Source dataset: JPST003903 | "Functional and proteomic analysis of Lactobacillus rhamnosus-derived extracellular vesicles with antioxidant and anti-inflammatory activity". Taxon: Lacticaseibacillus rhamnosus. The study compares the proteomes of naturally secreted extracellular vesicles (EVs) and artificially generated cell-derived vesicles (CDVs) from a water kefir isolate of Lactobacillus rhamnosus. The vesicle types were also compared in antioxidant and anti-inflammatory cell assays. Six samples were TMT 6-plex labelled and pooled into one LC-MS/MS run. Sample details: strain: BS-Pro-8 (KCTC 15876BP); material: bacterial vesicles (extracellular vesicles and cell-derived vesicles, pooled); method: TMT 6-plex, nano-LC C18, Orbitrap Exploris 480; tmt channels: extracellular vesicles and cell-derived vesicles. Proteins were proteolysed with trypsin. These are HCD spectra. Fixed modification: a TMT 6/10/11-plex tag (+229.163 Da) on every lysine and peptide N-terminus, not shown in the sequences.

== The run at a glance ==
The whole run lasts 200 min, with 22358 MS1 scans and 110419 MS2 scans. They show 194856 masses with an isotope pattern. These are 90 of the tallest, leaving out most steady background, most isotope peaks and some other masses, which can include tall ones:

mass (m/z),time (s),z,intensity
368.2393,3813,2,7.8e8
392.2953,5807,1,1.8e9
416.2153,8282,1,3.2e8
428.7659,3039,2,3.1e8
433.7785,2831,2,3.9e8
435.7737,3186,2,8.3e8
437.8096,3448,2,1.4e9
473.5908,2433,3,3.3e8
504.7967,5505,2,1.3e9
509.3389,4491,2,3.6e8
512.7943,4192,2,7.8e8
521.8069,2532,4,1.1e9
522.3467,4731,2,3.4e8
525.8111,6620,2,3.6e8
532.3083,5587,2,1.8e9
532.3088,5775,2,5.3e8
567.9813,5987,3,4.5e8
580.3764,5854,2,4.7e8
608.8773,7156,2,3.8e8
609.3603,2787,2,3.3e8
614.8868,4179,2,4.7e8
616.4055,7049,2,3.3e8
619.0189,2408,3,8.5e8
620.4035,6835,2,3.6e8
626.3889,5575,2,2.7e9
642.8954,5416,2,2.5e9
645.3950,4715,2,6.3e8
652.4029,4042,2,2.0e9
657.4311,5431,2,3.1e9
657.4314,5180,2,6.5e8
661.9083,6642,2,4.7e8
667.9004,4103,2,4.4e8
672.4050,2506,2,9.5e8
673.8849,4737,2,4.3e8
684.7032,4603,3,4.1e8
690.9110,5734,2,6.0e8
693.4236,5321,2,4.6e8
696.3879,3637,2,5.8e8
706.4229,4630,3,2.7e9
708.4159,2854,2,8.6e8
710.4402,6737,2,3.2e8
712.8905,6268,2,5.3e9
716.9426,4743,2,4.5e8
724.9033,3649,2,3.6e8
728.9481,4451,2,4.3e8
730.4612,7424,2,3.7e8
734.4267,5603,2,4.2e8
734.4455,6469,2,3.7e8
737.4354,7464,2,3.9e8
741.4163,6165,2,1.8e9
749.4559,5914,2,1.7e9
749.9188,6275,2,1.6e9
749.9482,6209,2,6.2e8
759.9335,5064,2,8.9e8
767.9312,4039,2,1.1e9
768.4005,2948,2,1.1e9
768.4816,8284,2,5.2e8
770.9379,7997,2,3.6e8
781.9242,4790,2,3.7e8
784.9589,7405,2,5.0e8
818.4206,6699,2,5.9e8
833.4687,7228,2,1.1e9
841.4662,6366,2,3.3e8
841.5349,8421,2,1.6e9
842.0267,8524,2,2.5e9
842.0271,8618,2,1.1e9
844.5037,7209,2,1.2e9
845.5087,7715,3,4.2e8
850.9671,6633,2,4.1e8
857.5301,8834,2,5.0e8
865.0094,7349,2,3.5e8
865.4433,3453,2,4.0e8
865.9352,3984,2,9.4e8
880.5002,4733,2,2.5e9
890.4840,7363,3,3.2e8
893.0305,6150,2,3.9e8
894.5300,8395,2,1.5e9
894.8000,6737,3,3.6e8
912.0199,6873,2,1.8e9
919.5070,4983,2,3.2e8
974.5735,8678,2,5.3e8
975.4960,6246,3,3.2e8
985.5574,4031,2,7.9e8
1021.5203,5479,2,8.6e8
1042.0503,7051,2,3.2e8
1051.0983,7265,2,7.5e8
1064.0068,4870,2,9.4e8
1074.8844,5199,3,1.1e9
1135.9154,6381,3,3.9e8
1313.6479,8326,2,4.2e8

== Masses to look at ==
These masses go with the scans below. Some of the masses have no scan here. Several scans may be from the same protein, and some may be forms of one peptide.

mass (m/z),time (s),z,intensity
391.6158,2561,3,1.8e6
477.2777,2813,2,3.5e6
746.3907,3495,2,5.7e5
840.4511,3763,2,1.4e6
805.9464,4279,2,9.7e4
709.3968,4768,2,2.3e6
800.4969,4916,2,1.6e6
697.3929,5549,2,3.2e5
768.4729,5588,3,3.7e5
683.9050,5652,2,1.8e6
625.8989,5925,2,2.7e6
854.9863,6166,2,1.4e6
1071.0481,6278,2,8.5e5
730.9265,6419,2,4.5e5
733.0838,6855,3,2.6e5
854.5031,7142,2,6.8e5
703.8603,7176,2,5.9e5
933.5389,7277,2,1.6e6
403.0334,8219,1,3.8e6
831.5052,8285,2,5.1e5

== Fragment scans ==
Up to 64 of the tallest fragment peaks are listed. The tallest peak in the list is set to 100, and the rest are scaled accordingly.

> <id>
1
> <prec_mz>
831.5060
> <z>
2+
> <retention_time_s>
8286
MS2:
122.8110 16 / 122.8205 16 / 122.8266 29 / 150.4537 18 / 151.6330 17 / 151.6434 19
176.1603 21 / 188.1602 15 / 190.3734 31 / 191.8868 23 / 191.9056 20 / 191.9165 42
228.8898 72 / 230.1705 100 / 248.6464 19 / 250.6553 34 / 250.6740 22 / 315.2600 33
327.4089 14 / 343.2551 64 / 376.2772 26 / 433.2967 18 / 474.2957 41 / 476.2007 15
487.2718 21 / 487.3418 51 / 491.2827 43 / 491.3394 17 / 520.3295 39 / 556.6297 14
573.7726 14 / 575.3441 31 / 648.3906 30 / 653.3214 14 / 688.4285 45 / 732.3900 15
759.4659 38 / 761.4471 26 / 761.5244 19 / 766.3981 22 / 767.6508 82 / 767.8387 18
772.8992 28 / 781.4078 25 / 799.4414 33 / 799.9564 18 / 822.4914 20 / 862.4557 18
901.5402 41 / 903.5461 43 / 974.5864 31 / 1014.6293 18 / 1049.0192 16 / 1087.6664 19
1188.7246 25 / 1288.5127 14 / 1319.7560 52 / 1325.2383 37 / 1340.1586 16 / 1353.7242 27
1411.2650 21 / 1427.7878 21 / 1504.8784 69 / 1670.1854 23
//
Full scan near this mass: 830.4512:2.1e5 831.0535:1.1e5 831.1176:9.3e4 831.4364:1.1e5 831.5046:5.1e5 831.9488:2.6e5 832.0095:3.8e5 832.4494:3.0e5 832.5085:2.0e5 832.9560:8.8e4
Ions assigned: y1 376.2772, y2 433.2967, y3 520.3295, y4 648.3906, y7 903.5461, y8 974.5864, y9 1087.6664, y10 1188.7246, y11 1319.7560, b1 343.2551, b2 474.2957, b3 575.3441, b4 688.4285, b5 759.4659, b7 901.5402, b8 1014.6293, a1 315.2600, cleaved tag 230.1705
First choice: IMTLAAAIQSGK (very strong, 99%)
Protein: PASTA domain-containing protein (CYJ91_02890, A0AAP8LX34)

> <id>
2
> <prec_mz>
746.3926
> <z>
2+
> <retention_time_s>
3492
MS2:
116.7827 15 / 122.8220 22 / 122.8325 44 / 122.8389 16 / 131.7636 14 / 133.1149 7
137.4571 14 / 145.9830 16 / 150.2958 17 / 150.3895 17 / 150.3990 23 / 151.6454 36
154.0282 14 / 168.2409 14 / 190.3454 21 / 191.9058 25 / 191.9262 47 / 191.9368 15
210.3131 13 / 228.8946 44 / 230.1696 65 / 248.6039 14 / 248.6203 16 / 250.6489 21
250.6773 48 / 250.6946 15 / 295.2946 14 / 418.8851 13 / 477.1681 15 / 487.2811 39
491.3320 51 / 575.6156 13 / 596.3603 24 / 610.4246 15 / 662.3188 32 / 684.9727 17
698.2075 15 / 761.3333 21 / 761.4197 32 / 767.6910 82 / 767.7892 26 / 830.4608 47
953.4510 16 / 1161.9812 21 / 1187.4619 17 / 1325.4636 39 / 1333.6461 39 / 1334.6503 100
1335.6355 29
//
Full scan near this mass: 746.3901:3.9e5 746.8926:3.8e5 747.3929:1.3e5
Ions assigned: y3 596.3603, y5 830.4608, b4 662.3188, b7 953.4510, cleaved tag 230.1696
First choice: SETDAYGYK (very weak, 25%)
Protein: PASTA domain-containing protein (CYJ91_02890, A0AAP8LX34), if the peptide is right

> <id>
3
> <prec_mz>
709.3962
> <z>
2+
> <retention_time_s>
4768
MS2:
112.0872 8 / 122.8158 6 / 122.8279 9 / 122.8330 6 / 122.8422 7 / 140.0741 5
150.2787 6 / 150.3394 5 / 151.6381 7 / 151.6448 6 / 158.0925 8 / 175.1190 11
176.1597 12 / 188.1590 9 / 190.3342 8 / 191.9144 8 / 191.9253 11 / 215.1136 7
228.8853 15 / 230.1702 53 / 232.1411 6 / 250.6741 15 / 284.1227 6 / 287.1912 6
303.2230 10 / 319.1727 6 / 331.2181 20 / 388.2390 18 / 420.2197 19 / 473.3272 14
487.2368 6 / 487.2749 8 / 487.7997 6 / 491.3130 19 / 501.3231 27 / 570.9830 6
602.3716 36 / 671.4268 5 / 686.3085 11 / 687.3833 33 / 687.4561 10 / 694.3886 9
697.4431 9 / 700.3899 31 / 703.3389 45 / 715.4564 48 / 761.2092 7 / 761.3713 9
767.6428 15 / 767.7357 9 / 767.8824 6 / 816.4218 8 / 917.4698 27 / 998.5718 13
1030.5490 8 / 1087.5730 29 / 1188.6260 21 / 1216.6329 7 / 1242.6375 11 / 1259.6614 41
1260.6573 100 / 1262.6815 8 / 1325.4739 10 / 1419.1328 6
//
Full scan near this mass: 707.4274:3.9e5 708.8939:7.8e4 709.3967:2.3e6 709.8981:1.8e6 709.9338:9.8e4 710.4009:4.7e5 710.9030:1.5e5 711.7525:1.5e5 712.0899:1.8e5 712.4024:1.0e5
Ions assigned: y1 175.1190, y2 232.1411, y3 319.1727, y4 420.2197, y7 703.3389, y8 816.4218, y9 917.4698, y10 1030.5490, y11 1087.5730, b1 331.2181, b2 388.2390, b3 501.3231, b4 602.3716, b5 715.4564, b8 998.5718, y1-17 158.0925, y2-17 215.1136, y7-17 686.3085, b5-18 697.4431, a1 303.2230, a3 473.3272, a5 687.4561, parent-18^2+ 700.3899, internal PGE 284.1227, immonium R-17 112.0872, cleaved tag 230.1702
First choice: TGITLPGETSGR (very strong, 99%)
Protein: PASTA domain-containing protein (CYJ91_02890, A0AAP8LX34)

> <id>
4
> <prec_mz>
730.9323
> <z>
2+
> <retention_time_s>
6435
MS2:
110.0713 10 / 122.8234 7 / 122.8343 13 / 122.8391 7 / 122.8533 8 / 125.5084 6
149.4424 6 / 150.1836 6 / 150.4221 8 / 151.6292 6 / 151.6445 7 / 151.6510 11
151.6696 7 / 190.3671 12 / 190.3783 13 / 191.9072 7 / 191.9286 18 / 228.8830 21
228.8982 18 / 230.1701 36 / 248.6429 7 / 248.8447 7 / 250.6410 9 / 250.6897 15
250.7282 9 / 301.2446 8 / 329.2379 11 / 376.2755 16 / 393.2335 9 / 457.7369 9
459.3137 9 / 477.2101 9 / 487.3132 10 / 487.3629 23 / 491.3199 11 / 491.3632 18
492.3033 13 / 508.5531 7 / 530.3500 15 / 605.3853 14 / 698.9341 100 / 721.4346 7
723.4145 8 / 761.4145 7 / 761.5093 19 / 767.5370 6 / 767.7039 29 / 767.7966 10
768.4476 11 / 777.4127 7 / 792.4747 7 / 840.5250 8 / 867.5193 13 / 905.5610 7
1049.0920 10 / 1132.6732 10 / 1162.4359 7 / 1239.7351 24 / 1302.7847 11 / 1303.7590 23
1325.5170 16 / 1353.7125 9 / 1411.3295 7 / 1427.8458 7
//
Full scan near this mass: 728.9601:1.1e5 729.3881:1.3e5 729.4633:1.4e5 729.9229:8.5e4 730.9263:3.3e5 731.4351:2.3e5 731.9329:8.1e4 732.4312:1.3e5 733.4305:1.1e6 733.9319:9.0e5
Ions assigned: y1 376.2755, b1 393.2335, b2 492.3033, b3 605.3853, b4 768.4476, b5 867.5193, y2-64 459.3137, y3-64 530.3500, y6-64 905.5610, parent-64^2+ 698.9341, cleaved tag 230.1701
First choice: YVLYVAM(ox)K (strong, 85%)
Protein: PASTA domain-containing protein (CYJ91_02890, A0AAP8LX34)

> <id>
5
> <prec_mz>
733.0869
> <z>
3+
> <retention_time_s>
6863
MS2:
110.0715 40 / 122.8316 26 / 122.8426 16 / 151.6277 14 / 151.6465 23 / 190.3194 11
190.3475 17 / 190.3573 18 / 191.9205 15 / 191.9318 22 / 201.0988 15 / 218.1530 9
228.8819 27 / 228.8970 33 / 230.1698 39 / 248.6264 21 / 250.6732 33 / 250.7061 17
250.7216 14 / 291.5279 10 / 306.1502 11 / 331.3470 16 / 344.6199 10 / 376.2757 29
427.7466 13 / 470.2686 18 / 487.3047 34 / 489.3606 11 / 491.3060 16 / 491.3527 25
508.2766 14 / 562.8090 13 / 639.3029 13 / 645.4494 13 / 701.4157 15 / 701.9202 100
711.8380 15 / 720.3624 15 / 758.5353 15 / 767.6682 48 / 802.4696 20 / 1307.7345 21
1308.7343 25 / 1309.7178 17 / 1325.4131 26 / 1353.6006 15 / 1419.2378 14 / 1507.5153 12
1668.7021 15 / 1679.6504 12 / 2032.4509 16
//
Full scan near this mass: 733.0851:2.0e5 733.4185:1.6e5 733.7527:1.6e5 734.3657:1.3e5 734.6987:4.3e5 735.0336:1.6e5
Ions assigned: y1 376.2757, y2 489.3606, y4 645.4494, y5 758.5353, b5 802.4696, b6^2+ 470.2686, b8^2+ 562.8090, b11^2+ 720.3624, immonium H 110.0715, cleaved tag 230.1698
First choice: LTVMQHANAEDLGVIK (strong, 90%)
Protein: Type 1 glutamine amidotransferase (E6L36_03680, A0A508Z5J3)

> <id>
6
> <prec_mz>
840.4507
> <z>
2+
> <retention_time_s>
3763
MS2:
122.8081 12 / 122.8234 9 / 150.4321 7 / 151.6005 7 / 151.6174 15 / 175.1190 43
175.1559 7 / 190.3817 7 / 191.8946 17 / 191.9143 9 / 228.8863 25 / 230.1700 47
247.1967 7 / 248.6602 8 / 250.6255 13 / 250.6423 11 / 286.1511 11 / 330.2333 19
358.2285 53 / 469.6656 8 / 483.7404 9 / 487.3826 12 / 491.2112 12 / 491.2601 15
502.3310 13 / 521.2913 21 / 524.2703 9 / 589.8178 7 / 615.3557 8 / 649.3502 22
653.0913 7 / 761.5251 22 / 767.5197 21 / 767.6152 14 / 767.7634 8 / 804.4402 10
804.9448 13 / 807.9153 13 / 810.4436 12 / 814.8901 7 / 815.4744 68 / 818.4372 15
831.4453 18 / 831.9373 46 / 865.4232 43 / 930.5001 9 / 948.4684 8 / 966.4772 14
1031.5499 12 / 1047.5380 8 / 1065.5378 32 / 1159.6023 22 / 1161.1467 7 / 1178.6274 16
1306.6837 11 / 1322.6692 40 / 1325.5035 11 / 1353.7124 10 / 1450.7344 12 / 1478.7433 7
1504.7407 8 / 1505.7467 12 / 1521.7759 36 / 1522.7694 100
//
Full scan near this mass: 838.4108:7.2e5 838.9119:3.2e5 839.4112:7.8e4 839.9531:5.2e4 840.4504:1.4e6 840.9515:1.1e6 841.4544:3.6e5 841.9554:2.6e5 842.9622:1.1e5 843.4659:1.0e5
Ions assigned: y1 175.1190, y5 615.3557, y7 815.4744, y8 930.5001, y9 1031.5499, y10 1159.6023, y11 1322.6692, b1 358.2285, b2 521.2913, b3 649.3502, b5 865.4232, b6 966.4772, b7 1065.5378, b8 1178.6274, b9 1306.6837, y2-17 286.1511, b6-18 948.4684, b7-18 1047.5380, a1 330.2333, parent-18^2+ 831.4453, parent-17^2+ 831.9373, cleaved tag 230.1700
First choice: QYQTDTVLQAQR (very strong, 99%)
Protein: PASTA domain-containing protein (CYJ91_02890, A0AAP8LX34)

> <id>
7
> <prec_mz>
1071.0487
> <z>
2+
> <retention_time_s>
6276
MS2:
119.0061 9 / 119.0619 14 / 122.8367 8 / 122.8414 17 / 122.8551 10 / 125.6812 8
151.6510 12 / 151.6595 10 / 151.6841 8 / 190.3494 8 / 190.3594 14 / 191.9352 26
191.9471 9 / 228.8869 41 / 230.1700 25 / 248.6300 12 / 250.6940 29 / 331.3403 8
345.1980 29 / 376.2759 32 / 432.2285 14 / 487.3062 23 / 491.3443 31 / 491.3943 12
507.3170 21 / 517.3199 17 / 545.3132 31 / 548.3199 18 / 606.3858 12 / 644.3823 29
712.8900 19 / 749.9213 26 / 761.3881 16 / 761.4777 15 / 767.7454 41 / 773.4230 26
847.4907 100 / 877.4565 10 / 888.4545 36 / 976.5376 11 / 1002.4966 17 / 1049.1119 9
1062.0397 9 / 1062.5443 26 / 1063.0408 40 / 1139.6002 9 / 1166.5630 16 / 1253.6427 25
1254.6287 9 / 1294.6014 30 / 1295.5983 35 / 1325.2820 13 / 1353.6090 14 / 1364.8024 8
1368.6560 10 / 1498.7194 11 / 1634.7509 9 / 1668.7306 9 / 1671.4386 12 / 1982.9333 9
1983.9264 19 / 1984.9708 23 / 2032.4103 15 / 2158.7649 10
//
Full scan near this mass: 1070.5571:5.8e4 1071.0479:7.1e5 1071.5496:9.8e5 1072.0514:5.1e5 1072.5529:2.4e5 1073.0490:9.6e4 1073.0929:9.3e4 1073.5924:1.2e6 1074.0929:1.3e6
Ions assigned: y1 376.2759, y2 507.3170, y3 606.3858, y6 847.4907, y7 976.5376, y8 1139.6002, y9 1253.6427, y10 1368.6560, b1 345.1980, b2 432.2285, b3 545.3132, b4 644.3823, b5 773.4230, b6 888.4545, b7 1002.4966, b9 1294.6014, a3 517.3199, parent-18^2+ 1062.0397, cleaved tag 230.1700, b9 13C 1295.5983
First choice: DSLVEDNYEPGSVMK (very strong, 99%)
Protein: PASTA domain-containing protein (CYJ91_02890, A0AAP8LX34)

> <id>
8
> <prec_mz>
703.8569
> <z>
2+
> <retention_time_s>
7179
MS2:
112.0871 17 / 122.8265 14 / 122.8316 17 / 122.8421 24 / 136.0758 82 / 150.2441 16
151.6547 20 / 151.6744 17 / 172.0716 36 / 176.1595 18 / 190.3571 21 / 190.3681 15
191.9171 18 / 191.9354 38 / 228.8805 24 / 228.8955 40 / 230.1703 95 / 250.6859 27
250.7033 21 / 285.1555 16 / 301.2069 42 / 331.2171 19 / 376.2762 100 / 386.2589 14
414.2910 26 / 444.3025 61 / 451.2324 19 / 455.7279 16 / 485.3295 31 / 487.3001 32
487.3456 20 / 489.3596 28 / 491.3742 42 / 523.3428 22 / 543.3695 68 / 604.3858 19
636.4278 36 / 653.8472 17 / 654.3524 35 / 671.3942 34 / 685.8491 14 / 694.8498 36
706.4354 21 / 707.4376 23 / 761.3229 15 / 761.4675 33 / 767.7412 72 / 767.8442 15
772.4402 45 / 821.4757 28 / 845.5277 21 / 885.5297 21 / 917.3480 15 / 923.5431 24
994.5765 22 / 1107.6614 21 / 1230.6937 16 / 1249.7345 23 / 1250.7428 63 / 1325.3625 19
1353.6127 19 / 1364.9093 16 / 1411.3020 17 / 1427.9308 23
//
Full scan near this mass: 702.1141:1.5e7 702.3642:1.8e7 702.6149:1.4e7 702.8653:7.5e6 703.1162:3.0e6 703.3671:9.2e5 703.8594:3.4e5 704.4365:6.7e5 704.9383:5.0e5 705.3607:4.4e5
Ions assigned: -
First choice: none found
Some peaks fit a peptide that may have been co-isolated: AIAATDLFK/2 at m/z 704.44, with y1 376.2762, b2 414.2910, b3 485.3295, y2 523.3428, y3 636.4278, b6 772.4402, b7 885.5297, y6 923.5431, y7 994.5765, y8 1107.6614

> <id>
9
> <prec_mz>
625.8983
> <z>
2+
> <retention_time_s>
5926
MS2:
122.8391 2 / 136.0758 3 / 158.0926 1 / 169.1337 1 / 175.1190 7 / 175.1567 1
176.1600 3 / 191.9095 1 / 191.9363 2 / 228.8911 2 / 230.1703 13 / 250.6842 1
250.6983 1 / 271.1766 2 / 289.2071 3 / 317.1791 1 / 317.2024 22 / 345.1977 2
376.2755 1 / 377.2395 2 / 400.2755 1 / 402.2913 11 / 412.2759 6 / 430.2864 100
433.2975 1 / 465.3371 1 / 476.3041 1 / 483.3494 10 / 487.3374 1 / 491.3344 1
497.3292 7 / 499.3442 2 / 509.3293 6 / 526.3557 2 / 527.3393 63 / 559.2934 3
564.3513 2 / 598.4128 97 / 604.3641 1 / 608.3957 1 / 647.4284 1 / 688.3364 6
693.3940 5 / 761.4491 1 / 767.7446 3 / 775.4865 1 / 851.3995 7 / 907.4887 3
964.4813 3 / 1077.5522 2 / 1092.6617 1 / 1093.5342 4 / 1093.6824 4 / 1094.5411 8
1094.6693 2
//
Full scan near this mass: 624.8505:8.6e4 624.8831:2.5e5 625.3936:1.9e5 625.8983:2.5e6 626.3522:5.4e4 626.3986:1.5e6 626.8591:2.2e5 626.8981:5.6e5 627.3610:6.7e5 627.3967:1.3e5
Ions assigned: y1 376.2755, y2 433.2975, y4 647.4284, y5 775.4865, b1 377.2395, b2 476.3041, b3 604.3641, cleaved tag 230.1703
First choice: FVQLTGK (strong, 90%)
Protein: PASTA domain-containing protein (CYJ91_02890, A0AAP8LX34)
Likely interfering peptide: DVDEYILR/2 at m/z 626.34, with y1 175.1190, b3 559.2934, y4 564.3513, b4 688.3364, y5 693.3940, b5 851.3995, y7 907.4887, b6 964.4813

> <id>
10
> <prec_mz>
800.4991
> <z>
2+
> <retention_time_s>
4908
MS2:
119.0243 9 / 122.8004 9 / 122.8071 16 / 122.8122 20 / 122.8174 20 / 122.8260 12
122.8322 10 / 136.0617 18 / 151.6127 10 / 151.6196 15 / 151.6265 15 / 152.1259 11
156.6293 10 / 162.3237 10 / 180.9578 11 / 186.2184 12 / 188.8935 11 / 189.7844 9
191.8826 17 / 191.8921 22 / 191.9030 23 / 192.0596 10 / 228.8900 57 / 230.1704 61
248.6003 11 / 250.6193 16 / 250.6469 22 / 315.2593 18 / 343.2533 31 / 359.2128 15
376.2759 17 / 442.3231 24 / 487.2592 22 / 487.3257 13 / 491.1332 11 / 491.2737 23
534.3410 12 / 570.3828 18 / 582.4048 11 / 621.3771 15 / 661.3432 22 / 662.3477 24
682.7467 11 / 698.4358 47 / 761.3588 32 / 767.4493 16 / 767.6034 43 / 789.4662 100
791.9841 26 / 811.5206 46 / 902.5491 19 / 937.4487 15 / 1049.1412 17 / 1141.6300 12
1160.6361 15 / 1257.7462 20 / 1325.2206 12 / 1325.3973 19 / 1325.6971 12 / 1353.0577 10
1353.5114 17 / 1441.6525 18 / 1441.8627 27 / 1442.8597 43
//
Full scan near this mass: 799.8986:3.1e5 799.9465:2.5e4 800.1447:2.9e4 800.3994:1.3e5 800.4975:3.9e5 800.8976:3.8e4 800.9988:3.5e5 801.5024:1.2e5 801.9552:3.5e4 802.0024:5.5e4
Ions assigned: y1 376.2759, y3 534.3410, y4 621.3771, y6 789.4662, y7 902.5491, y10 1257.7462, b1 343.2533, b2 442.3231, b3 570.3828, b4 698.4358, b5 811.5206, y9-17 1141.6300, a1 315.2593, parent-17^2+ 791.9841, cleaved tag 230.1704
First choice: IVQQLPASGTK (very strong, 99%)
Protein: PASTA domain-containing protein (CYJ91_02890, A0AAP8LX34)

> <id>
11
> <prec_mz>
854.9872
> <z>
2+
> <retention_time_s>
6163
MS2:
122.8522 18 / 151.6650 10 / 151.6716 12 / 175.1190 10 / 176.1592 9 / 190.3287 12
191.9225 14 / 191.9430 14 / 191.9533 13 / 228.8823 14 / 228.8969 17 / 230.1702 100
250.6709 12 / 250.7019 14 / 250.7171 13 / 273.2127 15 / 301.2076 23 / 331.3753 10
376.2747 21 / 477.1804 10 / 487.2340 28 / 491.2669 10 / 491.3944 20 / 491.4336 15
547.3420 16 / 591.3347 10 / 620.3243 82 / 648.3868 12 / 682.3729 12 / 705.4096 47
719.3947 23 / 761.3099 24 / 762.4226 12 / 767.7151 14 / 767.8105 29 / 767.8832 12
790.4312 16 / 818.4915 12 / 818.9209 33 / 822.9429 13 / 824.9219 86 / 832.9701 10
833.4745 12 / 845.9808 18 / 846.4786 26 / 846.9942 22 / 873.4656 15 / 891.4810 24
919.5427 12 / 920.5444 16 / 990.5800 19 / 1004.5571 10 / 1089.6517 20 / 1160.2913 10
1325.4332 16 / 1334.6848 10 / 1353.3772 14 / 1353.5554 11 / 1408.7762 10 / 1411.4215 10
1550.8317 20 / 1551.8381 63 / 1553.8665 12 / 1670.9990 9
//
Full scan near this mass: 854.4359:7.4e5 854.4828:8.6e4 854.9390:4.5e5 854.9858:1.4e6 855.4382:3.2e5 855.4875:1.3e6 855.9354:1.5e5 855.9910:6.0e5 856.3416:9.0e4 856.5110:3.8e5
Ions assigned: y1 376.2747, y3 547.3420, y4 648.3868, y5 705.4096, y6 818.4915, y7 919.5427, y8 990.5800, y9 1089.6517, y12 1408.7762, b1 301.2076, b4 620.3243, b5 719.3947, b6 790.4312, b7 891.4810, b8 1004.5571, b7-18 873.4656, a1 273.2127, parent-18^2+ 845.9808, parent-17^2+ 846.4786, cleaved tag 230.1702
First choice: AGFDVATIGTGNK (very strong, 99%)
Protein: PASTA domain-containing protein (CYJ91_02890, A0AAP8LX34)

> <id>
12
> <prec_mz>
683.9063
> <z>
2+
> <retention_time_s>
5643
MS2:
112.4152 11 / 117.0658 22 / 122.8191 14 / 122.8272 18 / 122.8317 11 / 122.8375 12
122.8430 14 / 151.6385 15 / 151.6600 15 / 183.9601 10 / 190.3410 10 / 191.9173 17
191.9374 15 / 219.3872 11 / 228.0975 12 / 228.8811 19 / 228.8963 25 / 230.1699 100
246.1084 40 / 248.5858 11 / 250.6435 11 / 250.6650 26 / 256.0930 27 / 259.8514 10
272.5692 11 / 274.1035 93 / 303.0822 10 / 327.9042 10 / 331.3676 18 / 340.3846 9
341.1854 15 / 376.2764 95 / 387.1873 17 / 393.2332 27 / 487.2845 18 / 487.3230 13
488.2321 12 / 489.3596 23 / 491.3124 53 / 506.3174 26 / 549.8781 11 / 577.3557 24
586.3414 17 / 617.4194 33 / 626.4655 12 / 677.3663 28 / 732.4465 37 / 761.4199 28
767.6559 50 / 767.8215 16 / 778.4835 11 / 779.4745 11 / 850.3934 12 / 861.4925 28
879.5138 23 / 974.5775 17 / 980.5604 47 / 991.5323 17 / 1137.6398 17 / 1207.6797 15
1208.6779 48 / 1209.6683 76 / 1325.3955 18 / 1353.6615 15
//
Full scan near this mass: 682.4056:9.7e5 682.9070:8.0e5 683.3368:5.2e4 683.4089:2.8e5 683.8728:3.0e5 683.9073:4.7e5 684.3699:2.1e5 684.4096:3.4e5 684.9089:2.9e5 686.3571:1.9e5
Ions assigned: y1 376.2764, y4 677.3663, y6 861.4925, y7 974.5775, b1 393.2332, b2 506.3174, b3 577.3557, b7 991.5323, cleaved tag 230.1699
First choice: YLAIGEDK (strong, 90%)
Protein: PASTA domain-containing protein (CYJ91_02890, A0AAP8LX34)

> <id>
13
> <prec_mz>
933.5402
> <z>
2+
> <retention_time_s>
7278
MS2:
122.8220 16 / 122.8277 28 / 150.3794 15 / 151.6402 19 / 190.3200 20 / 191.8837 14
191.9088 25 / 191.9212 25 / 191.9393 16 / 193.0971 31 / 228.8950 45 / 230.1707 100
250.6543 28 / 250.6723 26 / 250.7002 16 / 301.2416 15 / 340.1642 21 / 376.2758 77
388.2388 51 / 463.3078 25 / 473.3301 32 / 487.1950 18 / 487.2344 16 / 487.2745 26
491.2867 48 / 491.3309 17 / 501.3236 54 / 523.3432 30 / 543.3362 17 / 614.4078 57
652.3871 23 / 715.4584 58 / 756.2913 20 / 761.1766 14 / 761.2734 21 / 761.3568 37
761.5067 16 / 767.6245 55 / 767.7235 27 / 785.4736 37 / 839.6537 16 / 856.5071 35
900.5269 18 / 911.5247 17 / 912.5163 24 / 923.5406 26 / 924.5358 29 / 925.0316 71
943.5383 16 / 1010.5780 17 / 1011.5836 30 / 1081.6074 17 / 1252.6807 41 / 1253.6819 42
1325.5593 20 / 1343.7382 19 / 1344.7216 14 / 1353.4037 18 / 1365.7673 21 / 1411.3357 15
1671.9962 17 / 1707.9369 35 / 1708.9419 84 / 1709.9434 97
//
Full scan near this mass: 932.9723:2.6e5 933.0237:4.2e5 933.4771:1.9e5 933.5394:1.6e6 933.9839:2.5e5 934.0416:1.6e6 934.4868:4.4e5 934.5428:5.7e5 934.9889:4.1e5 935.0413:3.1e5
Ions assigned: y1 376.2758, y2 523.3432, y3 652.3871, y6 923.5406, y7 1010.5780, y8 1081.6074, y10 1252.6807, y11 1365.7673, b2 388.2388, b3 501.3236, b4 614.4078, b6 785.4736, b7 856.5071, b8 943.5383, b12 1343.7382, a3 473.3301, parent-18^2+ 924.5358, parent-17^2+ 925.0316, cleaved tag 230.1707, y10 13C 1253.6819
First choice: GTLLGNASGTIEFK (very strong, 99%)
Protein: PASTA domain-containing protein (CYJ91_02890, A0AAP8LX34)

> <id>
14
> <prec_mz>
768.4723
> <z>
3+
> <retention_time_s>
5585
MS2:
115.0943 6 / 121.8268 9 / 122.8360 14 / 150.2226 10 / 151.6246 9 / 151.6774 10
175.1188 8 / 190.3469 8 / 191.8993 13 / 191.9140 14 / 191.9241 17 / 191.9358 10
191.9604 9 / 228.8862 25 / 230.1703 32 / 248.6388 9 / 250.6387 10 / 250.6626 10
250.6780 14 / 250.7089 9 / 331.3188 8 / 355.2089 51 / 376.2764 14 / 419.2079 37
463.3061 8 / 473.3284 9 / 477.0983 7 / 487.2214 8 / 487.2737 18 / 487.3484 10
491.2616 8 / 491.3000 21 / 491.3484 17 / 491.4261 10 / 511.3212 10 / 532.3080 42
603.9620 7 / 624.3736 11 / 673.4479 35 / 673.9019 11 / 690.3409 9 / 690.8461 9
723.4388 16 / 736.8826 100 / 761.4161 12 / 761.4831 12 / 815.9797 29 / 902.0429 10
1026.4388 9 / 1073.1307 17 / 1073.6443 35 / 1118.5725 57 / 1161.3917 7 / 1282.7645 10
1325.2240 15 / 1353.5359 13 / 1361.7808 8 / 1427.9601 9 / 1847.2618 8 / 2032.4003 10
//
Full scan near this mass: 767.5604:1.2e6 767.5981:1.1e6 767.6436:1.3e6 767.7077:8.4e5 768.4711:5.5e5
Ions assigned: y1 376.2764, y2 463.3061, y4 673.4479, y10 1282.7645, y12^2+ 902.0429, b5^2+ 511.3212, b7^2+ 624.3736, b8^2+ 673.9019, b9^2+ 723.4388, b11^2+ 815.9797, a3 473.3284, cleaved tag 230.1703
First choice: ATVYKPEVVGQPISK (very strong, 99%)
Protein: PASTA domain-containing protein (CYJ91_02890, A0AAP8LX34)

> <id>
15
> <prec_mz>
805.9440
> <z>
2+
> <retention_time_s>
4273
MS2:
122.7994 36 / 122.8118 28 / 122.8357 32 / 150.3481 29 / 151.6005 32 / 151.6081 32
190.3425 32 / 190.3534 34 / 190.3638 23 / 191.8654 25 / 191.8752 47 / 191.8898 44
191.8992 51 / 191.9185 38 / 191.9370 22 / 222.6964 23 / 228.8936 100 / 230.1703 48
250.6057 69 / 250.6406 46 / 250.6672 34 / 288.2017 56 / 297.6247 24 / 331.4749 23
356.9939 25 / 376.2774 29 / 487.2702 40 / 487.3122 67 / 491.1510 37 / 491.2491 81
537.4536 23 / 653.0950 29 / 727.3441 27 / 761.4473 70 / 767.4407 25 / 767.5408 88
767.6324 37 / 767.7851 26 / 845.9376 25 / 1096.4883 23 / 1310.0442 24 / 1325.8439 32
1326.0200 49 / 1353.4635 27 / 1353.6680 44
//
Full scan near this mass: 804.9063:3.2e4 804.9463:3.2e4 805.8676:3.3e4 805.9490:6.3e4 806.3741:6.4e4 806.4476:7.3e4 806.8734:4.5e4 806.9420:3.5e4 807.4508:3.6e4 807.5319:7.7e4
Ions assigned: -
First choice: no confident match

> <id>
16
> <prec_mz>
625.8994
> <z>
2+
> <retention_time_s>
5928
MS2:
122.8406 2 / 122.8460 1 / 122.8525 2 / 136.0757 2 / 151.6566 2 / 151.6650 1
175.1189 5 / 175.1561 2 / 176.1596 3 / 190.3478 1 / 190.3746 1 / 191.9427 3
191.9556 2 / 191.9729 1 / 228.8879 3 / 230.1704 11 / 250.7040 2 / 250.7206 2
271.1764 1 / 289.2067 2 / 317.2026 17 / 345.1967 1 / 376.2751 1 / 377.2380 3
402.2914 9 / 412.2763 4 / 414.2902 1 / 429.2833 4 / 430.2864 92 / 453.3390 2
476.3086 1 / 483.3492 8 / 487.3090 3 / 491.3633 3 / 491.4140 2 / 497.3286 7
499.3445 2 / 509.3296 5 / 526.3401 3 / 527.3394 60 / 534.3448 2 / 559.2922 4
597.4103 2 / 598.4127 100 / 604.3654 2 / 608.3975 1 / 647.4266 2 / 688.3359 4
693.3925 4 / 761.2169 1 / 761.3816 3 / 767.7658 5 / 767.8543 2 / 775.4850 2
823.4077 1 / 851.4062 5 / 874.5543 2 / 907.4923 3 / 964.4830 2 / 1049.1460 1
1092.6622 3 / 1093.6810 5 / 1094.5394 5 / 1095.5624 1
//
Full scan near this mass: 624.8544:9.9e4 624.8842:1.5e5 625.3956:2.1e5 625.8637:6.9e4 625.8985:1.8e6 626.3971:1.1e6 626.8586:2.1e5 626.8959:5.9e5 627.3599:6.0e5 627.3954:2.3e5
Same precursor as scan 9 and at about the same time. The peaks in common include that scan's b1, b2, b3, y1, y4 and y5.
Ions assigned: y1 376.2751, y3 534.3448, y4 647.4266, y5 775.4850, y6 874.5543, b1 377.2380, b2 476.3086, b3 604.3654, cleaved tag 230.1704
First choice: FVQLTGK (strong, 90%)
Protein: PASTA domain-containing protein (CYJ91_02890, A0AAP8LX34)
Likely interfering peptide: DVDEYILR/2 at m/z 626.34, with y1 175.1189, b3 559.2922, b4 688.3359, y5 693.3925, y7 907.4923, b6 964.4830

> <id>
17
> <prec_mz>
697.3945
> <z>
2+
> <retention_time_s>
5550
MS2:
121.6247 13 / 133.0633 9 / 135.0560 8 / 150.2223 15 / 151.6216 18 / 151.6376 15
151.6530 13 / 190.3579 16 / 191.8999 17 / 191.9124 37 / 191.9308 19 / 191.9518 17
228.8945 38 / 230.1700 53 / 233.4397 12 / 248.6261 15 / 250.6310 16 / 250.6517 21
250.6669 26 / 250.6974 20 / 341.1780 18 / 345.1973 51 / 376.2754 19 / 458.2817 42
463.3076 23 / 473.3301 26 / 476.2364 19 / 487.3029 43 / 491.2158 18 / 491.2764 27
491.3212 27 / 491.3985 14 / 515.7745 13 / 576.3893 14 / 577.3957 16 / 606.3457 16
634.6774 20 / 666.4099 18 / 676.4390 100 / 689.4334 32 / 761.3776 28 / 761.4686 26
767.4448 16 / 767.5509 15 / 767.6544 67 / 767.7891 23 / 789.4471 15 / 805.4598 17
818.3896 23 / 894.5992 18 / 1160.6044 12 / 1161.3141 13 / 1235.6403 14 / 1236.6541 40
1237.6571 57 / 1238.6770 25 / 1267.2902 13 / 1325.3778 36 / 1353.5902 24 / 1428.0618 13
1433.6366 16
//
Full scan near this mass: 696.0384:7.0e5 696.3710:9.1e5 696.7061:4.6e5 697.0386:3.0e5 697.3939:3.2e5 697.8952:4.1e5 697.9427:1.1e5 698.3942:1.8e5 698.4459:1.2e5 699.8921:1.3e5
Ions assigned: y1 376.2754, y2 463.3076, y3 576.3893, y5 805.4598, b1 345.1973, b2 476.2364, b5 818.3896, cleaved tag 230.1700
First choice: DMINDLSK (strong, 90%)
Protein: Alpha/beta hydrolase (HWN39_12880, A0A7Y7UKX7)

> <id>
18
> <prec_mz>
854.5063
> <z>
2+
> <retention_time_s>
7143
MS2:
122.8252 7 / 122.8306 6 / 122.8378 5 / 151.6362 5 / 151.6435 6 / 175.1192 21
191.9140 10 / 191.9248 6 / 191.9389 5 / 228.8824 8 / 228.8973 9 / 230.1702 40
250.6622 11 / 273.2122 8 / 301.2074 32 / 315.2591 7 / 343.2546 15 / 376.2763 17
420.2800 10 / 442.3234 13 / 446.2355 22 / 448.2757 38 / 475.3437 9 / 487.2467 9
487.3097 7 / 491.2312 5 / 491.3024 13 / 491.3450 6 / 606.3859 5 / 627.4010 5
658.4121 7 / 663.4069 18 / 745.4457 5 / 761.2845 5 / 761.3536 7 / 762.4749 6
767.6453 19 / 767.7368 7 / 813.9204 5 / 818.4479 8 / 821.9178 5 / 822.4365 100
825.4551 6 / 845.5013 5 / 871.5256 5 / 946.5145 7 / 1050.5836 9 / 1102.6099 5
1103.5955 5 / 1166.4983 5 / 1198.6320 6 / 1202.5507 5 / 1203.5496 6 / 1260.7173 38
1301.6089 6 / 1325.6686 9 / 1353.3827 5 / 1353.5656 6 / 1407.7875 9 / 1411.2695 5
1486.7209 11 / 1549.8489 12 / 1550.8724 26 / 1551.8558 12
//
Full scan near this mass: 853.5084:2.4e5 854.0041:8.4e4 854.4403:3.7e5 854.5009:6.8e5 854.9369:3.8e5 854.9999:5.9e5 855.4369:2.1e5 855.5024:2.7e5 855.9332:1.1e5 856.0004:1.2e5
Ions assigned: y1 376.2763, y2 475.3437, y3 606.3859, y4 663.4069, y5 762.4749, y8 1050.5836, y10 1260.7173, y11 1407.7875, b1 301.2074, b2 448.2757, b4 658.4121, b5 745.4457, b7 946.5145, b9 1102.6099, a1 273.2122, a2 420.2800, cleaved tag 230.1702
First choice: AFPLSSNVGMVK (strong, 90%)
Protein: PASTA domain-containing protein (CYJ91_02890, A0AAP8LX34)

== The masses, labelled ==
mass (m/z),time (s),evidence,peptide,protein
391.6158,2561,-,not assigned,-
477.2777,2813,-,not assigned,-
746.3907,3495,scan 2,SETDAYGYK (only a guess),"PASTA domain-containing protein (A0AAP8LX34), if the peptide is right"
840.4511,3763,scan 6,QYQTDTVLQAQR,PASTA domain-containing protein (A0AAP8LX34)
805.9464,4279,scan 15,not assigned,-
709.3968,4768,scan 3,TGITLPGETSGR,PASTA domain-containing protein (A0AAP8LX34)
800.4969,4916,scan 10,IVQQLPASGTK,PASTA domain-containing protein (A0AAP8LX34)
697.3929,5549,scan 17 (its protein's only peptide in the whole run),DMINDLSK,Alpha/beta hydrolase (A0A7Y7UKX7) (rests on one peptide)
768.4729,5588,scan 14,ATVYKPEVVGQPISK,PASTA domain-containing protein (A0AAP8LX34)
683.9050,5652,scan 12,YLAIGEDK,PASTA domain-containing protein (A0AAP8LX34)
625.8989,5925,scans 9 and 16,FVQLTGK,PASTA domain-containing protein (A0AAP8LX34)
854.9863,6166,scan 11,AGFDVATIGTGNK,PASTA domain-containing protein (A0AAP8LX34)
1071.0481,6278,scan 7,DSLVEDNYEPGSVMK,PASTA domain-containing protein (A0AAP8LX34)
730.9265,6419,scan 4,YVLYVAM(ox)K,PASTA domain-containing protein (A0AAP8LX34)
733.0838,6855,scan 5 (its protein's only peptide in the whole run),LTVMQHANAEDLGVIK,Type 1 glutamine amidotransferase (A0A508Z5J3) (rests on one peptide)
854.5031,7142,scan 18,AFPLSSNVGMVK,PASTA domain-containing protein (A0AAP8LX34)
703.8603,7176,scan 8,not assigned,-
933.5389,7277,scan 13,GTLLGNASGTIEFK,PASTA domain-containing protein (A0AAP8LX34)
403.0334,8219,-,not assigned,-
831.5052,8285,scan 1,IMTLAAAIQSGK,PASTA domain-containing protein (A0AAP8LX34)

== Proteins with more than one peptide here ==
- Scans 1, 3, 4, 6, 7, 9, 10, 11, 12, 13, 14, 16 and 18: 12 peptides of PASTA domain-containing protein (CYJ91_02890, A0AAP8LX34). These scans cover residues 61-72, 122-129, 311-337, 372-383, 406-417, 471-485, 554-561, 621-644, 675-681 and 699-712 of its 714 residues. Scan 2 may belong here too.